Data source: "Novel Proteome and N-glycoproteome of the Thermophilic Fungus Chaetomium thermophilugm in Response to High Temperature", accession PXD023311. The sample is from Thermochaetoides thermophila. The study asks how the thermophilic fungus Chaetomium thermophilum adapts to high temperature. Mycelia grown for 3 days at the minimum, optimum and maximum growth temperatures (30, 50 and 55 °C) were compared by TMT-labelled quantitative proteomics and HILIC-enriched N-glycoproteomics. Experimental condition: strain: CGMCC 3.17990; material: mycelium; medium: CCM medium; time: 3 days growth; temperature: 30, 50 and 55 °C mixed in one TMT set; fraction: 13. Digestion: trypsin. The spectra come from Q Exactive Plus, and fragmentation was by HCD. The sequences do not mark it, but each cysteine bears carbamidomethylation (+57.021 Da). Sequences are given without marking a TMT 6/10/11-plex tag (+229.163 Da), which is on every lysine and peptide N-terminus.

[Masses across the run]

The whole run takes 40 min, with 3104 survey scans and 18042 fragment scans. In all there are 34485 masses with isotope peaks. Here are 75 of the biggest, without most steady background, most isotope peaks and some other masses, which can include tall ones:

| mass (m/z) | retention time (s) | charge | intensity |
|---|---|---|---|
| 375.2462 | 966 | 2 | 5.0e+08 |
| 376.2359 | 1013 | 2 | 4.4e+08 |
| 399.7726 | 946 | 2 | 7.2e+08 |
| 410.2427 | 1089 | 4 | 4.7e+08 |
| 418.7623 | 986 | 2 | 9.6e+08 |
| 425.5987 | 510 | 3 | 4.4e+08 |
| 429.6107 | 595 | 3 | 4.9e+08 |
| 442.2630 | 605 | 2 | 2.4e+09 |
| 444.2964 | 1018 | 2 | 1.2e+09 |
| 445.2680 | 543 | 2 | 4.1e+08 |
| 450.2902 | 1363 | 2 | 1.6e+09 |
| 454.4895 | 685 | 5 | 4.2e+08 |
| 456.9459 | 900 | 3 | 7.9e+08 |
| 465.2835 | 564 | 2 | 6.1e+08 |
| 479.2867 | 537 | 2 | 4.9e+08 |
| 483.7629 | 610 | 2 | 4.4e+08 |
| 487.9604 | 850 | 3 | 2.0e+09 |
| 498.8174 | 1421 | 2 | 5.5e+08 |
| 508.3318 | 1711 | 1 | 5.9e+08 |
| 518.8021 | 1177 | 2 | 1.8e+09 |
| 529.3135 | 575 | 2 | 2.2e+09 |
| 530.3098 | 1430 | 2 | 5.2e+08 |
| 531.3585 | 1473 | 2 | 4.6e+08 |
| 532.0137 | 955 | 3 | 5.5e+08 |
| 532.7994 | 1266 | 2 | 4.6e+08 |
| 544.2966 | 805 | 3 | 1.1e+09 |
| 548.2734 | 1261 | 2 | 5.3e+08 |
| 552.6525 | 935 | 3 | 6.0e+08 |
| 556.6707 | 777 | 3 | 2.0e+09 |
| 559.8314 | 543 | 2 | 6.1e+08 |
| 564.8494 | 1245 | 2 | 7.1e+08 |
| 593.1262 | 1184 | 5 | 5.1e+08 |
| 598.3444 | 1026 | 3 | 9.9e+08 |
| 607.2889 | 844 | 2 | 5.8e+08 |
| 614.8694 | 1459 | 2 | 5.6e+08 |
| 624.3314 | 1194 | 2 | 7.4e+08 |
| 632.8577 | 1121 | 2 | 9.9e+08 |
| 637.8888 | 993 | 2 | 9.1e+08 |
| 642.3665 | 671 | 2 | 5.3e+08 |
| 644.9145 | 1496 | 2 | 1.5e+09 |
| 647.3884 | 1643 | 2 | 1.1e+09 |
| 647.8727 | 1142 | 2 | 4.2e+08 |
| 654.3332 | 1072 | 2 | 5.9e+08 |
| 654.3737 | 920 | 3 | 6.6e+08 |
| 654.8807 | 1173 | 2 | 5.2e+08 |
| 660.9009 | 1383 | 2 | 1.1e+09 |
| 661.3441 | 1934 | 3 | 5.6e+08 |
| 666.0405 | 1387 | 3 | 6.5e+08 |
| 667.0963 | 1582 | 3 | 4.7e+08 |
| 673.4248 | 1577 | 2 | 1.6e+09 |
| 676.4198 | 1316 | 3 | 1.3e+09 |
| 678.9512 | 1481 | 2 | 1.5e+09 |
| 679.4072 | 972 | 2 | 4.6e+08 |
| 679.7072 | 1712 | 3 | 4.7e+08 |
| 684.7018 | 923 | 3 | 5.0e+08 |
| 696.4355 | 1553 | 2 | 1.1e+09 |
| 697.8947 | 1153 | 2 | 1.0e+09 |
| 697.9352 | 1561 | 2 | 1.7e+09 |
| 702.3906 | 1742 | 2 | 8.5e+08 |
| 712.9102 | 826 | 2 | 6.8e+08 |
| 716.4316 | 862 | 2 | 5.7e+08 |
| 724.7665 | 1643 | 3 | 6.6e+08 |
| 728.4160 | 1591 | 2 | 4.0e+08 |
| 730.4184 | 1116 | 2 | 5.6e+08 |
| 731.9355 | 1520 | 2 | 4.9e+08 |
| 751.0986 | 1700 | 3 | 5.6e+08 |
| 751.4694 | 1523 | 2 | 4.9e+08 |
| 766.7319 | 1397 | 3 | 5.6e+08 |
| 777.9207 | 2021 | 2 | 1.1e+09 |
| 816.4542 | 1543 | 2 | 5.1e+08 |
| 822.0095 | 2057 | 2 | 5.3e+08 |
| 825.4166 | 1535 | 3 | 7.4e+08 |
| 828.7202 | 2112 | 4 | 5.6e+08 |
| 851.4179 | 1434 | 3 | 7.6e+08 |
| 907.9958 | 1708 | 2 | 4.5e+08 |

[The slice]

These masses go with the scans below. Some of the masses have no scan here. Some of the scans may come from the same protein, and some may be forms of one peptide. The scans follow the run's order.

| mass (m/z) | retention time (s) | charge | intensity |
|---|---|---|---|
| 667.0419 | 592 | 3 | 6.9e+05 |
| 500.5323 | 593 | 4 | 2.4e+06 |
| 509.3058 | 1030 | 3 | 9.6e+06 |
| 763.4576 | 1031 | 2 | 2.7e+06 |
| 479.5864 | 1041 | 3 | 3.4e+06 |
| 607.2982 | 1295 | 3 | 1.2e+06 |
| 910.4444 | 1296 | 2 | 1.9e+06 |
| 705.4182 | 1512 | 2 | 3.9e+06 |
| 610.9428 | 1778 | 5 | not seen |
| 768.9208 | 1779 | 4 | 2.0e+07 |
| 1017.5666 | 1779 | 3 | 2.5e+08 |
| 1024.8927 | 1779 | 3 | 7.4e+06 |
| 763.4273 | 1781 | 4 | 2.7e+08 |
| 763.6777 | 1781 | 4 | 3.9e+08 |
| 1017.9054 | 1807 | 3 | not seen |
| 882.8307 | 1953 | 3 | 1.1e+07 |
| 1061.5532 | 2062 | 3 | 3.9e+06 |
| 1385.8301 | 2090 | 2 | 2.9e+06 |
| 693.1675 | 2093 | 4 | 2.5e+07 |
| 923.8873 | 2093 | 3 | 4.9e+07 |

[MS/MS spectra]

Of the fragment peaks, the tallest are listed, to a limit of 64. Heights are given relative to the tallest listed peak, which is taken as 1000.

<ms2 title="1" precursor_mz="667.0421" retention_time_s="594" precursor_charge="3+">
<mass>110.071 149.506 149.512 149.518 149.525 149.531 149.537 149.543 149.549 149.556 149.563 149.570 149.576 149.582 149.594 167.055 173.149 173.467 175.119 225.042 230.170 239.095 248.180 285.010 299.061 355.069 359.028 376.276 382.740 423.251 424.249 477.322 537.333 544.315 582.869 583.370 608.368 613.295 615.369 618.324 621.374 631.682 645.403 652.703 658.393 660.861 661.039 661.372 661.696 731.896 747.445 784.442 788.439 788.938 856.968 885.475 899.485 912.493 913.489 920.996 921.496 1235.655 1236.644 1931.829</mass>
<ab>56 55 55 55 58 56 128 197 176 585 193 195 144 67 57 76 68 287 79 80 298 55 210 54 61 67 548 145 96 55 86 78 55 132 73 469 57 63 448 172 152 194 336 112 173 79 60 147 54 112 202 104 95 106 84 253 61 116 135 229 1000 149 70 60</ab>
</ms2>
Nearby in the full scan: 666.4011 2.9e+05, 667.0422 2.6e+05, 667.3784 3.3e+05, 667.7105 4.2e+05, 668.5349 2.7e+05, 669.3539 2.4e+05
Proposed peptide: GHLARPPEQYGSTK
Assignment confidence: almost certain
Ion assignments: 110.07 = H immonium | 230.17 = cleaved tag | 376.28 = y1 | 382.74 = b5^2 | 424.25 = b2 | 477.32 = y2 | 537.33 = b3 | 544.32 = b8^2 | 608.37 = b4 | 618.32 = y9^2 | 621.37 = y4 | 661.04 = parent-H2O^3 | 661.37 = parent-NH3^3 | 731.90 = y11^2 | 747.45 = b5-NH3 | 784.44 = y5 | 788.44 = y12^2 | 788.94 = y12^2 isotope | 856.97 = y13^2 | 912.49 = y6 | 913.49 = y6 isotope | 1235.66 = y9

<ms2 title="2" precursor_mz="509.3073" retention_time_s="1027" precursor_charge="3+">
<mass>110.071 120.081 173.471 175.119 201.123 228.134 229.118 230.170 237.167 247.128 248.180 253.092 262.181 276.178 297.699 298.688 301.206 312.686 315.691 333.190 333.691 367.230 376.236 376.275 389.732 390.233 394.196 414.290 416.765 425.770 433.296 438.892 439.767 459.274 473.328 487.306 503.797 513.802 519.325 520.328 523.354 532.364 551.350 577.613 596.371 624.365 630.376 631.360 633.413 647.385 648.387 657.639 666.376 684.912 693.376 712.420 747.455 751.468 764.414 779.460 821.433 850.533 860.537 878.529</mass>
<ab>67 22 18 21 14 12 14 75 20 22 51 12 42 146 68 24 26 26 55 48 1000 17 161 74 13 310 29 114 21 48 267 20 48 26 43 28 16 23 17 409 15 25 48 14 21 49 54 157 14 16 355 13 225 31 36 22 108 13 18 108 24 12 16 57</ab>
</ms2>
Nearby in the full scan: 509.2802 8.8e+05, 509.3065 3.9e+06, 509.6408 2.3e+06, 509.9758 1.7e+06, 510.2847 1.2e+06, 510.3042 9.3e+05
Proposed peptide: ALHDLVQSGK
Assignment confidence: almost certain
Ion assignments: 110.07 = H immonium | 201.12 = int DL-CO | 228.13 = int VQ | 229.12 = int DL | 230.17 = cleaved tag | 253.09 = int HD | 276.18 = b3^2 | 301.21 = b1 | 315.69 = y4-H2O^2 | 333.69 = b4^2 | 376.28 = y1 | 390.23 = b5^2 | 414.29 = b2 | 433.30 = y2 | 439.77 = b6^2 | 503.80 = b7^2 | 520.33 = y3 | 523.35 = a3 | 551.35 = b3 | 630.38 = y4-H2O | 631.36 = y4-NH3 | 648.39 = y4 | 666.38 = b4 | 747.46 = y5 | 751.47 = a5 | 779.46 = b5 | 850.53 = a6 | 860.54 = y6 | 878.53 = b6

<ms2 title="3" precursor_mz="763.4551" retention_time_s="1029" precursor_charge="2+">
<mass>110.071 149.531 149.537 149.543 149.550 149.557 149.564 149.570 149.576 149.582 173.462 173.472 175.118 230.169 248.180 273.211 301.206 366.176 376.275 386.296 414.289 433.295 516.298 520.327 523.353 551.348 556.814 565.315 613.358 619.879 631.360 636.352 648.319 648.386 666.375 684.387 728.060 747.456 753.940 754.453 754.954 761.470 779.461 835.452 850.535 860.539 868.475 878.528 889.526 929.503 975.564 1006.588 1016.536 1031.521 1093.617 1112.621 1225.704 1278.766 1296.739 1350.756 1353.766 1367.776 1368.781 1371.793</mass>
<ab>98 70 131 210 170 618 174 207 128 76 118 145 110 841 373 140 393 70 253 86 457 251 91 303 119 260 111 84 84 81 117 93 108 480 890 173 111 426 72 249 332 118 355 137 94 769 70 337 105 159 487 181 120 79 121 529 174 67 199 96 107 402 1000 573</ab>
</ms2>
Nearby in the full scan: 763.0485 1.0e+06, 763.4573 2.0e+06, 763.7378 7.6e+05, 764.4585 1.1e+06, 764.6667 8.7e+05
The same neutral mass as scan 2, in a different charge state and at about the same time. Recurring here: that scan's b5, b6, y1, y2, y3, y4, y5 and y6.
Proposed peptide: ALHDLVQSGK
Assignment confidence: almost certain
Ion assignments: 110.07 = H immonium | 230.17 = cleaved tag | 273.21 = a1 | 301.21 = b1 | 366.18 = int LHD | 376.28 = y1 | 386.30 = a2 | 414.29 = b2 | 433.30 = y2 | 520.33 = y3 | 523.35 = a3 | 551.35 = b3 | 556.81 = y8^2 | 613.36 = y9^2 | 631.36 = y4-NH3 | 648.39 = y4 | 666.38 = b4 | 747.46 = y5 | 754.45 = parent-H2O^2 | 754.95 = parent-H2O^2 isotope | 779.46 = b5 | 850.54 = a6 | 860.54 = y6 | 878.53 = b6 | 975.56 = y7 | 1006.59 = b7 | 1093.62 = b8 | 1112.62 = y8 | 1225.70 = y9

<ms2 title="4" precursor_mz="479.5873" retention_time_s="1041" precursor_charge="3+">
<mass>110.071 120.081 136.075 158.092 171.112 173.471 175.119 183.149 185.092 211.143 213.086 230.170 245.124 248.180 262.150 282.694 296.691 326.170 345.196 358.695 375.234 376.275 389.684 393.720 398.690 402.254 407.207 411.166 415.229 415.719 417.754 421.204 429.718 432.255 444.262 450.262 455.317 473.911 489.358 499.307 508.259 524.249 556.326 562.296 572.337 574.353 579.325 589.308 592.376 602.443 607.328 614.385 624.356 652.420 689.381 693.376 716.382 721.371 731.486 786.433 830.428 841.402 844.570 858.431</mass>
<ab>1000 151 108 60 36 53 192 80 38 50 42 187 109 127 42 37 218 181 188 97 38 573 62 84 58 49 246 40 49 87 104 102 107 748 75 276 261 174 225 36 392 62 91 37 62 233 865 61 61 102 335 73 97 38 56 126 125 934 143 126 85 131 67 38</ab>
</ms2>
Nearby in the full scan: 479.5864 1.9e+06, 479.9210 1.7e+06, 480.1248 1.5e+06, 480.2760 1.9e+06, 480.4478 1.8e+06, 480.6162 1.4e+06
Proposed peptide: DYVNHFGLSR
Assignment confidence: almost certain
Ion assignments: 110.07 = H immonium | 120.08 = F immonium | 136.08 = Y immonium | 158.09 = y1-NH3 | 171.11 = int GL | 175.12 = y1 | 230.17 = cleaved tag | 245.12 = y2-NH3 | 262.15 = y2 | 345.20 = b1 | 358.70 = y6^2 | 375.23 = y3 | 407.21 = y7-NH3^2 | 415.23 = y4-NH3 | 415.72 = y7^2 | 421.20 = b5-NH3^2 | 429.72 = b5^2 | 432.26 = y4 | 473.91 = parent-NH3^3 | 508.26 = b2 | 562.30 = y5-NH3 | 579.33 = y5 | 607.33 = b3 | 693.38 = a4 | 716.38 = y6 | 721.37 = b4 | 830.43 = y7 | 841.40 = b5-NH3 | 858.43 = b5

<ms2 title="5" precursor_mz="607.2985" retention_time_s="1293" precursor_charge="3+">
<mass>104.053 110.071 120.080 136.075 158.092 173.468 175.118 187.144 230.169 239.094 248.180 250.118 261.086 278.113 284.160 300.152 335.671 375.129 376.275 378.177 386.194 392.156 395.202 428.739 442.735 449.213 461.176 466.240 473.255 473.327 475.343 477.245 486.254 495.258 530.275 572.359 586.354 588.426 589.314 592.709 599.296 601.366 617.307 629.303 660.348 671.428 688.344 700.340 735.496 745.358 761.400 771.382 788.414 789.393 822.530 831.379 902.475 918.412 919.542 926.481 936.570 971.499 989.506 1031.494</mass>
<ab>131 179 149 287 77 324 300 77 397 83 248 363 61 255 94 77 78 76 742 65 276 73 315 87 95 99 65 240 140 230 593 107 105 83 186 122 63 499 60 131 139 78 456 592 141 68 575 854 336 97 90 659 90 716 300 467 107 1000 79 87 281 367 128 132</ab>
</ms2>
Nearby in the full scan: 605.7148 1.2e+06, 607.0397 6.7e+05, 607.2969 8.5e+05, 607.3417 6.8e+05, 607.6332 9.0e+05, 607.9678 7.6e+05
Proposed peptide: DGAGSATLSMAYAGYR
Assignment confidence: almost certain
Ion assignments: 104.05 = M immonium | 136.08 = Y immonium | 158.09 = y1-NH3 | 175.12 = y1 | 230.17 = cleaved tag | 378.18 = y3-NH3 | 395.20 = y3 | 449.21 = y4-NH3 | 466.24 = y4 | 473.26 = b3 | 530.28 = b4 | 589.31 = a5 | 599.30 = b5-H2O | 617.31 = b5 | 629.30 = y5 | 660.35 = a6 | 688.34 = b6 | 700.34 = y6 | 761.40 = a7 | 771.38 = b7-H2O | 789.39 = b7 | 831.38 = y7 | 902.48 = b8 | 918.41 = y8 | 971.50 = b9-H2O | 989.51 = b9 | 1031.49 = y9

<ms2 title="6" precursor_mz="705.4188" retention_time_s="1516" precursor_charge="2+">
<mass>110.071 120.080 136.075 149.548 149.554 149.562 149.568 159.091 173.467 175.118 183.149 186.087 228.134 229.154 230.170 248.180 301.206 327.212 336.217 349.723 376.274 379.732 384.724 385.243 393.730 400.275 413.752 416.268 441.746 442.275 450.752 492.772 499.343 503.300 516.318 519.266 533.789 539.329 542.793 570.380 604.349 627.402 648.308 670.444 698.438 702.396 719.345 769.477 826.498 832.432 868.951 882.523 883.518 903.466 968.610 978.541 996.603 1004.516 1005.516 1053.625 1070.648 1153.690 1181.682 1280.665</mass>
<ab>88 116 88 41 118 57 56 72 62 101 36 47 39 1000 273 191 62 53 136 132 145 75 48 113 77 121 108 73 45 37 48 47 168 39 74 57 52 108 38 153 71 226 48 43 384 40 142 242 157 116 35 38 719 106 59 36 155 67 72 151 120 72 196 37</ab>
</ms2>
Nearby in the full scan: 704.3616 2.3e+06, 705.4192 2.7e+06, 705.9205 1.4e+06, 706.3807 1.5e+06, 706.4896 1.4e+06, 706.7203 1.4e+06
Proposed peptide: AVVAGAAGGIGQPL
Assignment confidence: almost certain
Ion assignments: 186.09 = int GQ | 228.13 = int VAG | 229.15 = y2 | 230.17 = cleaved tag | 301.21 = b1 | 400.28 = b2 | 499.34 = b3 | 570.38 = b4 | 627.40 = b5 | 670.44 = a6 | 698.44 = b6 | 769.48 = b7 | 826.50 = b8 | 883.52 = b9 | 968.61 = a10 | 996.60 = b10 | 1053.63 = b11 | 1153.69 = a12 | 1181.68 = b12

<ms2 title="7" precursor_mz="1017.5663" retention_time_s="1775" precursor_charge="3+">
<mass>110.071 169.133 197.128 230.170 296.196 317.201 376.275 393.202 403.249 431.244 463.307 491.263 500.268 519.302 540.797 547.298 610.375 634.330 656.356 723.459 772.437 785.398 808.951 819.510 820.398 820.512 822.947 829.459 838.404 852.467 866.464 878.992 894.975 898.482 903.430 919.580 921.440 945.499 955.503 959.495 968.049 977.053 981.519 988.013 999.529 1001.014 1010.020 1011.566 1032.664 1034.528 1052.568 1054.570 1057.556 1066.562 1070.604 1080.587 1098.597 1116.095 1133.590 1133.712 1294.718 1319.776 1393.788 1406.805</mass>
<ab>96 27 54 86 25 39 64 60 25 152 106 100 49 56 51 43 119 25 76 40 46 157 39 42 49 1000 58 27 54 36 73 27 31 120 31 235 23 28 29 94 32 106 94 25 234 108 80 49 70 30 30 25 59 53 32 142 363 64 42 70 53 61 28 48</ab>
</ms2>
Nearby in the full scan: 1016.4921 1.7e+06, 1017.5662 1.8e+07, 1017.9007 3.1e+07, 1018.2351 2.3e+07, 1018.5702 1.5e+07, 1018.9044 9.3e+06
Proposed peptide: SNPQELTVPVVGGHSGETIVPLFSK
Assignment confidence: almost certain
Ion assignments: 110.07 = H immonium | 169.13 = int VP-CO | 197.13 = int VP | 230.17 = cleaved tag | 296.20 = int VPV | 317.20 = b1 | 376.28 = y1 | 403.25 = a2 | 431.24 = b2 | 463.31 = y2 | 547.30 = int PVVGGH | 610.38 = y3 | 656.36 = b4 | 723.46 = y4 | 772.44 = y12^2 | 785.40 = b5 | 820.51 = y5 | 822.95 = b14^2 | 829.46 = y14^2 | 866.46 = b15^2 | 878.99 = y15^2 | 894.98 = b16^2 | 898.48 = b6 | 919.58 = y6 | 959.50 = b17^2 | 968.05 = y17-H2O^2 | 977.05 = y17^2 | 981.52 = b7-H2O | 999.53 = b7 | 1001.01 = b18-H2O^2 | 1010.02 = b18^2 | 1011.57 = parent-H2O^3 | 1032.66 = y7 | 1057.56 = b19-H2O^2 | 1066.56 = b19^2 | 1070.60 = a8 | 1080.59 = b8-H2O | 1098.60 = b8 | 1116.10 = b20^2 | 1133.71 = y8 | 1294.72 = b10 | 1319.78 = y10 | 1393.79 = b11 | 1406.81 = y11

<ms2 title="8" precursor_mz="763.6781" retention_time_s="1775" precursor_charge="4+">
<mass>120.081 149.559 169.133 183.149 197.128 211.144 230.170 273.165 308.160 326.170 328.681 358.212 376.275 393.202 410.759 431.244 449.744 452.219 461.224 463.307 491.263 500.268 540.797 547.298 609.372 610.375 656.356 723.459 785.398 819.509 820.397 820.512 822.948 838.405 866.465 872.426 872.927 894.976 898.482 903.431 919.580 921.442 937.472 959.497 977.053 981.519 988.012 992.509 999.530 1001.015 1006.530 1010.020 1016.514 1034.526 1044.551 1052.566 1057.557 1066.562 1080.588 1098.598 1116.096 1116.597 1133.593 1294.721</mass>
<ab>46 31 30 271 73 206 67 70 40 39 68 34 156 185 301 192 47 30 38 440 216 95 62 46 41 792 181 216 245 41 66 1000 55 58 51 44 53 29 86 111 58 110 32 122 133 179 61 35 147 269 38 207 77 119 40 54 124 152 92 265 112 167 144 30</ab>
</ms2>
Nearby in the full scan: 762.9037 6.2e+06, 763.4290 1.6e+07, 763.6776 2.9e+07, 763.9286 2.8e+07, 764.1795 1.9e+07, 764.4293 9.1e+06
Proposed peptide: SNPQELTVPVVGGHSGETIVPLFSK via the M+1 peak
Assignment confidence: almost certain
Ion assignments: 120.08 = F immonium | 169.13 = int VP-CO | 183.15 = int PL-CO | 197.13 = int VP | 211.14 = int PL | 230.17 = cleaved tag | 358.21 = int PLF | 376.28 = y1 | 410.76 = y5^2 | 431.24 = b2 | 463.31 = y2 | 547.30 = int PVVGGH | 610.38 = y3 | 656.36 = b4 | 723.46 = y4 | 785.40 = b5 | 820.51 = y5 | 822.95 = b14^2 | 866.47 = b15^2 | 894.98 = b16^2 | 898.48 = b6 | 919.58 = y6 | 959.50 = b17^2 | 977.05 = y17^2 | 981.52 = b7-H2O | 999.53 = b7 | 1001.02 = b18-H2O^2 | 1010.02 = b18^2 | 1057.56 = b19-H2O^2 | 1066.56 = b19^2 | 1080.59 = b8-H2O | 1098.60 = b8 | 1116.10 = b20^2 | 1116.60 = b20^2 isotope | 1294.72 = b10

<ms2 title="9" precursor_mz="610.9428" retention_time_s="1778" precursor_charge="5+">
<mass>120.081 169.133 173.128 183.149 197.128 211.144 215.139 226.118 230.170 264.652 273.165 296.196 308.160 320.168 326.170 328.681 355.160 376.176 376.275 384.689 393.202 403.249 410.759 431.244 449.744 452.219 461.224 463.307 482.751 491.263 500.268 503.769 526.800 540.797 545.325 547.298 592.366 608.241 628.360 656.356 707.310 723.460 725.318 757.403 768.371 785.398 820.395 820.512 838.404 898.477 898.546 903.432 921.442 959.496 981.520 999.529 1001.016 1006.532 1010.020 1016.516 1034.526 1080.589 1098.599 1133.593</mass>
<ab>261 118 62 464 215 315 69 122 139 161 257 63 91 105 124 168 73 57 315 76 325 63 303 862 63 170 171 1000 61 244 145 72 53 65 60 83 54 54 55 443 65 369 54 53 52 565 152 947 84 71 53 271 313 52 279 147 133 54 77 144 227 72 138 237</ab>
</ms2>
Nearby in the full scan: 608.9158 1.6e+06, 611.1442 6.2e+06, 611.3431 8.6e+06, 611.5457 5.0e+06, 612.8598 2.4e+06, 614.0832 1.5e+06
The same neutral mass as scan 7, in a different charge state and at about the same time. Shared peaks include scan 7's b7, b8, b17^2, b18^2, y1, y2, y4 and y5.
Proposed peptide: SNPQELTVPVVGGHSGETIVPLFSK
Assignment confidence: almost certain
Ion assignments: 120.08 = F immonium | 169.13 = int VP-CO | 183.15 = int PL-CO | 197.13 = int VP | 211.14 = int PL | 215.14 = int LT | 226.12 = int PQ | 230.17 = cleaved tag | 296.20 = int VPV | 355.16 = int PQE | 376.28 = y1 | 403.25 = a2 | 410.76 = y5^2 | 431.24 = b2 | 463.31 = y2 | 547.30 = int PVVGGH | 592.37 = y3-H2O | 628.36 = a4 | 656.36 = b4 | 723.46 = y4 | 757.40 = a5 | 768.37 = b5-NH3 | 785.40 = b5 | 820.51 = y5 | 898.48 = b6 | 959.50 = b17^2 | 981.52 = b7-H2O | 999.53 = b7 | 1001.02 = b18-H2O^2 | 1010.02 = b18^2 | 1080.59 = b8-H2O | 1098.60 = b8

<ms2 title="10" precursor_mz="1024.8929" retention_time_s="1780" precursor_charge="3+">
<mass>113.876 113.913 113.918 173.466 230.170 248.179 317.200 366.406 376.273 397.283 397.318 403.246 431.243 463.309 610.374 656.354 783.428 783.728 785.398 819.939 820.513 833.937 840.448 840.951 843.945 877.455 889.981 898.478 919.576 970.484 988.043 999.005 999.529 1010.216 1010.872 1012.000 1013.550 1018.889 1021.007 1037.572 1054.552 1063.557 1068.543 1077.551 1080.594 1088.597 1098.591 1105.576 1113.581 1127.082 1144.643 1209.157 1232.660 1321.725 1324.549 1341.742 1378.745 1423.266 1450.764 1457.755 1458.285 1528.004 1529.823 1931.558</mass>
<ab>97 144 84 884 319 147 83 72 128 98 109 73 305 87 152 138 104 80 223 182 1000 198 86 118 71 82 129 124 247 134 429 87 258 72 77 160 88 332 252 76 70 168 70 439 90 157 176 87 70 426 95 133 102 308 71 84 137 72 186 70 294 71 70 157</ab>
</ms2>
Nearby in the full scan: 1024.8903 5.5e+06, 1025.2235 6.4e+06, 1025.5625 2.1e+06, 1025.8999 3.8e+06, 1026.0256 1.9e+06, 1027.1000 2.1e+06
Against scan 9, this peptide measures about 21.98 Da heavier. Recurring here: that scan's b4, b5, b6, b7, b8, y1, y2 and y5. Shifted by that mass, divided by the ion's charge: scan 9's b17^2 to 970.48, b18^2 to 1021.01.
Proposed peptide: SNPQELTVPVVGGHSGETIVPLFSK with a sodium ion in place of a proton (+21.982 Da); the site is not settled
Assignment confidence: highly likely
Ion assignments: 230.17 = cleaved tag | 317.20 = b1 | 376.27 = y1 | 403.25 = a2 | 431.24 = b2 | 463.31 = y2 | 610.37 = y3 | 656.35 = b4 | 783.43 = y12^2 | 785.40 = b5 | 820.51 = y5 | 840.45 = y14^2 | 840.95 = y14^2 isotope | 889.98 = y15^2 | 898.48 = b6 | 919.58 = y6 | 970.48 = b17^2 | 988.04 = y17^2 | 999.53 = b7 | 1012.00 = b18-H2O^2 | 1018.89 = parent-H2O^3 | 1021.01 = b18^2 | 1037.57 = y18^2 | 1068.54 = b19-H2O^2 | 1077.55 = b19^2 | 1080.59 = b8-H2O | 1098.59 = b8 | 1127.08 = b20^2 | 1144.64 = y20^2 | 1209.16 = y21^2 | 1321.73 = y23^2 | 1341.74 = y10 | 1378.75 = y24^2

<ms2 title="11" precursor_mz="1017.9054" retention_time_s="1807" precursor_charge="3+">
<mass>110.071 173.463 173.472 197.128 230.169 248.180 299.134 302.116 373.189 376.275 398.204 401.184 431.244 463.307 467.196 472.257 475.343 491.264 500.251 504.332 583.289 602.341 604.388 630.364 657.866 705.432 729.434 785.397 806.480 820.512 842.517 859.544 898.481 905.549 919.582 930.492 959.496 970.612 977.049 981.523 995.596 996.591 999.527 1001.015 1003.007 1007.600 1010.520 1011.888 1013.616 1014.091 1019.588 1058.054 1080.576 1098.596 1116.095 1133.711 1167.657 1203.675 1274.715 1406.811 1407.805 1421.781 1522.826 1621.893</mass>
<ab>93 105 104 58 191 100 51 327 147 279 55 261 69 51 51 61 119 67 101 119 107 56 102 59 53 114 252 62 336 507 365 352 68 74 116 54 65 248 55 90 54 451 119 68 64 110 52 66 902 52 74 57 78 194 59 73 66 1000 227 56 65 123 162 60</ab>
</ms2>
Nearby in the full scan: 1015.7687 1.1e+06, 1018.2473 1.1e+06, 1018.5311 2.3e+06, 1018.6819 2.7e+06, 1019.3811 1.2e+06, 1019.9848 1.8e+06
Proposed peptide: SNPQELTVPVVGGHSGETIVPLFSK via the M+1 peak
Assignment confidence: highly likely
Ion assignments: 110.07 = H immonium | 230.17 = cleaved tag | 376.28 = y1 | 431.24 = b2 | 463.31 = y2 | 785.40 = b5 | 820.51 = y5 | 898.48 = b6 | 919.58 = y6 | 959.50 = b17^2 | 977.05 = y17^2 | 981.52 = b7-H2O | 999.53 = b7 | 1001.02 = b18-H2O^2 | 1011.89 = parent-NH3^3 | 1058.05 = b19-NH3^2 | 1080.58 = b8-H2O | 1098.60 = b8 | 1116.10 = b20^2 | 1133.71 = y8 | 1406.81 = y11 | 1407.81 = y11 isotope

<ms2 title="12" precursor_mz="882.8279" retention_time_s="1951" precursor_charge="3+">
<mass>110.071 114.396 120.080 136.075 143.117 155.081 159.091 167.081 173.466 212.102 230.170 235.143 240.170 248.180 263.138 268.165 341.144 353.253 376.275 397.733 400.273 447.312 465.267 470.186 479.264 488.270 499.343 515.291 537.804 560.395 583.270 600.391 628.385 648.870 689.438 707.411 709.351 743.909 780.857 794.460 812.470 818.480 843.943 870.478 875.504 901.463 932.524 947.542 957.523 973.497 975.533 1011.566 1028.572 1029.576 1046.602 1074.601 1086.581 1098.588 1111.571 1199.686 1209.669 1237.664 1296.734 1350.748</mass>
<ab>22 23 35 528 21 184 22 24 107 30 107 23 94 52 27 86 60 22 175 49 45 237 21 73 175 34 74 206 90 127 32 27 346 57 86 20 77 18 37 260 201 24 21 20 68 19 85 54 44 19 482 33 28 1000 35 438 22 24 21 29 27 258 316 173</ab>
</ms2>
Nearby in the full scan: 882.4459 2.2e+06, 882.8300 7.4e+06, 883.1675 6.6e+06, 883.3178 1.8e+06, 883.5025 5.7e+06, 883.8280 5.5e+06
Proposed peptide: GLVEPSYVYLPGIPGGEEIAK
Assignment confidence: almost certain
Ion assignments: 136.08 = Y immonium | 155.08 = int PG | 212.10 = int PGG | 230.17 = cleaved tag | 235.14 = int YV-CO | 263.14 = int YV | 268.17 = int LPG | 341.14 = int PGGE | 376.28 = y1 | 400.27 = b2 | 447.31 = y2 | 470.19 = int PGGEE | 499.34 = b3 | 515.29 = y8^2 | 560.40 = y3 | 583.27 = int PGGEEI | 600.39 = a4 | 628.39 = b4 | 648.87 = y11^2 | 689.44 = y4 | 794.46 = b6-H2O | 812.47 = b6 | 818.48 = y5 | 875.50 = y6 | 932.52 = y7 | 947.54 = a7 | 957.52 = b7-H2O | 975.53 = b7 | 1011.57 = y8-H2O | 1029.58 = y8 | 1046.60 = a8 | 1074.60 = b8 | 1199.69 = y10 | 1209.67 = a9 | 1237.66 = b9 | 1296.73 = y11 | 1350.75 = b10

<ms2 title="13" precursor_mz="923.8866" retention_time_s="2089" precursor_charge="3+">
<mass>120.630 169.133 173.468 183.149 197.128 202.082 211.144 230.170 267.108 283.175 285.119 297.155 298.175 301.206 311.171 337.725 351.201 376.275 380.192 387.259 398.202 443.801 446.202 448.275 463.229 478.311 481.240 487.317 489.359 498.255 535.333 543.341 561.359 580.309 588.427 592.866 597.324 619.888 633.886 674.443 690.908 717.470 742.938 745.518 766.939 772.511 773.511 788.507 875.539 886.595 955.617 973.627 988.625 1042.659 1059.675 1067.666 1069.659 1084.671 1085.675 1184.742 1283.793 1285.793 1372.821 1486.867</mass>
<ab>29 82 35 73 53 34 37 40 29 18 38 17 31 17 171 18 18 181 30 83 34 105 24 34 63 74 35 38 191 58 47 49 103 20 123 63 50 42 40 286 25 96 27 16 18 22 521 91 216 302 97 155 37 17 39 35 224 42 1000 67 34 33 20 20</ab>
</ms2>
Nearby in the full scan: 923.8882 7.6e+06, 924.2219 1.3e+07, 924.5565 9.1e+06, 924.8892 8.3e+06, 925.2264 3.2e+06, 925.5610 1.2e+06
Proposed peptide: AFILVISNPVNSTVPISAEVLK
Assignment confidence: almost certain
Ion assignments: 169.13 = int PV-CO | 183.15 = int PI-CO | 197.13 = int PV | 202.08 = int SN | 211.14 = int PI | 230.17 = cleaved tag | 298.18 = int TVP | 301.21 = b1 | 311.17 = int NPV | 376.28 = y1 | 398.20 = int SNPV | 448.28 = b2 | 489.36 = y2 | 498.26 = int PISAE | 543.34 = y8^2 | 561.36 = b3 | 588.43 = y3 | 597.32 = int PISAEV | 674.44 = b4 | 717.47 = y4 | 745.52 = a5 | 773.51 = b5 | 788.51 = y5 | 875.54 = y6 | 886.60 = b6 | 955.62 = b7-H2O | 973.63 = b7 | 988.63 = y7 | 1067.67 = y8-H2O | 1069.66 = b8-H2O | 1085.68 = y8 | 1283.79 = b10 | 1285.79 = y10 | 1372.82 = y11 | 1486.87 = y12

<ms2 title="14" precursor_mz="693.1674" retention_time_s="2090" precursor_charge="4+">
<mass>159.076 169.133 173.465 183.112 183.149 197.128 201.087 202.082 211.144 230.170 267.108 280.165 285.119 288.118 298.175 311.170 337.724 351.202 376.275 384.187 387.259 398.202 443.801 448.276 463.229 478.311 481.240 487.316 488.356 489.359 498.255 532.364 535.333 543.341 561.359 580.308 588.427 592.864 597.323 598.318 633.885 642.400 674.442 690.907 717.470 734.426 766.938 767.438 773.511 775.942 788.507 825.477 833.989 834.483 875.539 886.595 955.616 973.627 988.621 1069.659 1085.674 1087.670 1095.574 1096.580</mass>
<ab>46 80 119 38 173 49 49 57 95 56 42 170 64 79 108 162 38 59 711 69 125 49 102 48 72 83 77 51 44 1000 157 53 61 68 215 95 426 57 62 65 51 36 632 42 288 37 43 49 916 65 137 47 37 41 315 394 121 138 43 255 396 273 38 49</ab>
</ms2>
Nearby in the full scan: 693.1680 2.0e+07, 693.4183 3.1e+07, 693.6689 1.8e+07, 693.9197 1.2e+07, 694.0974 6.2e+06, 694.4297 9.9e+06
The same neutral mass as scan 13, in a different charge state and at about the same time. Recurring here: scan 13's y2, y3, y4, y5, y6, y7, y8 and y8^2.
Proposed peptide: AFILVISNPVNSTVPISAEVLK
Assignment confidence: almost certain
Ion assignments: 159.08 = int SA | 169.13 = int PV-CO | 183.15 = int PI-CO | 197.13 = int PV | 201.09 = int AE | 202.08 = int SN | 211.14 = int PI | 230.17 = cleaved tag | 280.17 = int TVP-H2O | 288.12 = int SAE | 298.18 = int TVP | 311.17 = int NPV | 376.28 = y1 | 398.20 = int SNPV | 448.28 = b2 | 489.36 = y2 | 498.26 = int PISAE | 543.34 = y8^2 | 561.36 = b3 | 588.43 = y3 | 597.32 = int PISAEV | 598.32 = int PVNSTV | 674.44 = b4 | 717.47 = y4 | 773.51 = b5 | 788.51 = y5 | 875.54 = y6 | 886.60 = b6 | 955.62 = b7-H2O | 973.63 = b7 | 988.62 = y7 | 1069.66 = b8-H2O | 1085.67 = y8 | 1087.67 = b8

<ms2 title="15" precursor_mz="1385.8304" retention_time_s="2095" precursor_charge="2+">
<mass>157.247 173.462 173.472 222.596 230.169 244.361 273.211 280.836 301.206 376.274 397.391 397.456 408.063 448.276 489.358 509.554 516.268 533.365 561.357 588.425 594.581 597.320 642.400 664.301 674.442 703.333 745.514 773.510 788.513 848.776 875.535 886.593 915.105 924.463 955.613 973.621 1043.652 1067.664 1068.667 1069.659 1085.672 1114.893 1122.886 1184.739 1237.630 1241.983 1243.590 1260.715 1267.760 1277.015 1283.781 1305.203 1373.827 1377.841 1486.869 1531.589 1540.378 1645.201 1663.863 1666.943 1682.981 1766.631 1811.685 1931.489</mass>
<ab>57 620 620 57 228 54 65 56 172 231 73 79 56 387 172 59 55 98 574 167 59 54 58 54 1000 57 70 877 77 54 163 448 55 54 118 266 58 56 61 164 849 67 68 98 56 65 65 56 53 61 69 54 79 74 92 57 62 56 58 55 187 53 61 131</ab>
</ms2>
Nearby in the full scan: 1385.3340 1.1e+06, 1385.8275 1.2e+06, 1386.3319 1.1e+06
Proposed peptide: AFILVISNPVNSTVPISAEVLK via the M+1 peak
Assignment confidence: almost certain
Ion assignments: 230.17 = cleaved tag | 273.21 = a1 | 301.21 = b1 | 376.27 = y1 | 448.28 = b2 | 489.36 = y2 | 533.37 = a3 | 561.36 = b3 | 588.43 = y3 | 597.32 = int PISAEV | 674.44 = b4 | 745.51 = a5 | 773.51 = b5 | 788.51 = y5 | 875.54 = y6 | 886.59 = b6 | 955.61 = b7-H2O | 973.62 = b7 | 1067.66 = y8-H2O | 1068.67 = y8-H2O isotope | 1069.66 = b8-H2O | 1085.67 = y8 | 1283.78 = b10 | 1486.87 = y12 | 1682.98 = y14

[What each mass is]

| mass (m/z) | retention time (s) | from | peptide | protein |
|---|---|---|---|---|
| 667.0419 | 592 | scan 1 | GHLARPPEQYGSTK | Putative aryl-alcohol protein (G0S9N9) |
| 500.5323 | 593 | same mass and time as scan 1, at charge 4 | GHLARPPEQYGSTK | Putative aryl-alcohol protein (G0S9N9) |
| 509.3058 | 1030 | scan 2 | ALHDLVQSGK | Putative aryl-alcohol protein (G0S9N9) |
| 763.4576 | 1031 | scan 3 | ALHDLVQSGK | Putative aryl-alcohol protein (G0S9N9) |
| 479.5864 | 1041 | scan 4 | DYVNHFGLSR | Putative aryl-alcohol protein (G0S9N9) |
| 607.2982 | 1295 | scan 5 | DGAGSATLSMAYAGYR | Malate dehydrogenase (G0SHJ7) |
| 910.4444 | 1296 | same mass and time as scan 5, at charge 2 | DGAGSATLSMAYAGYR | Malate dehydrogenase (G0SHJ7) |
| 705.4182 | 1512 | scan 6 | AVVAGAAGGIGQPL | Malate dehydrogenase (G0SHJ7) |
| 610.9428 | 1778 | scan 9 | SNPQELTVPVVGGHSGETIVPLFSK | Malate dehydrogenase (G0SHJ7) |
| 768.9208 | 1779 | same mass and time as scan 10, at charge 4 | SNPQELTVPVVGGHSGETIVPLFSK, carrying a sodium ion in place of a proton (+21.982 Da) at an undetermined site | Malate dehydrogenase (G0SHJ7) |
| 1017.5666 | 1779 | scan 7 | SNPQELTVPVVGGHSGETIVPLFSK | Malate dehydrogenase (G0SHJ7) |
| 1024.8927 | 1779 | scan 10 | SNPQELTVPVVGGHSGETIVPLFSK with a sodium ion in place of a proton (+21.982 Da); the site is not settled | Malate dehydrogenase (G0SHJ7) |
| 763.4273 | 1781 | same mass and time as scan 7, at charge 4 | SNPQELTVPVVGGHSGETIVPLFSK | Malate dehydrogenase (G0SHJ7) |
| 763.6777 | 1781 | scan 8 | SNPQELTVPVVGGHSGETIVPLFSK via the M+1 peak | Malate dehydrogenase (G0SHJ7) |
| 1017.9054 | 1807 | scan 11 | SNPQELTVPVVGGHSGETIVPLFSK via the M+1 peak | Malate dehydrogenase (G0SHJ7) |
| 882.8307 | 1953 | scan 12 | GLVEPSYVYLPGIPGGEEIAK | Malate dehydrogenase (G0SHJ7) |
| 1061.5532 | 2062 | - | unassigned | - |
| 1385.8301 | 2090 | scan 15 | AFILVISNPVNSTVPISAEVLK via the M+1 peak | Malate dehydrogenase (G0SHJ7) |
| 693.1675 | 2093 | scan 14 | AFILVISNPVNSTVPISAEVLK | Malate dehydrogenase (G0SHJ7) |
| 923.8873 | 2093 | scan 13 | AFILVISNPVNSTVPISAEVLK | Malate dehydrogenase (G0SHJ7) |

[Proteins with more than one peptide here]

- Scans 1, 2, 3 and 4: 3 peptides of Putative aryl-alcohol protein (CTHT_0046570, G0S9N9, Chaetomium thermophilum). These scans cover residues 129-138, 177-186 and 253-266 of its 360 residues.
- Scans 5, 6, 7, 8, 9, 10, 11, 12, 13, 14 and 15: 5 peptides of Malate dehydrogenase (CTHT_0070260, G0SHJ7, Chaetomium thermophilum). These scans cover residues 4-17, 113-134, 166-190, 221-236 and 250-270 of its 330 residues.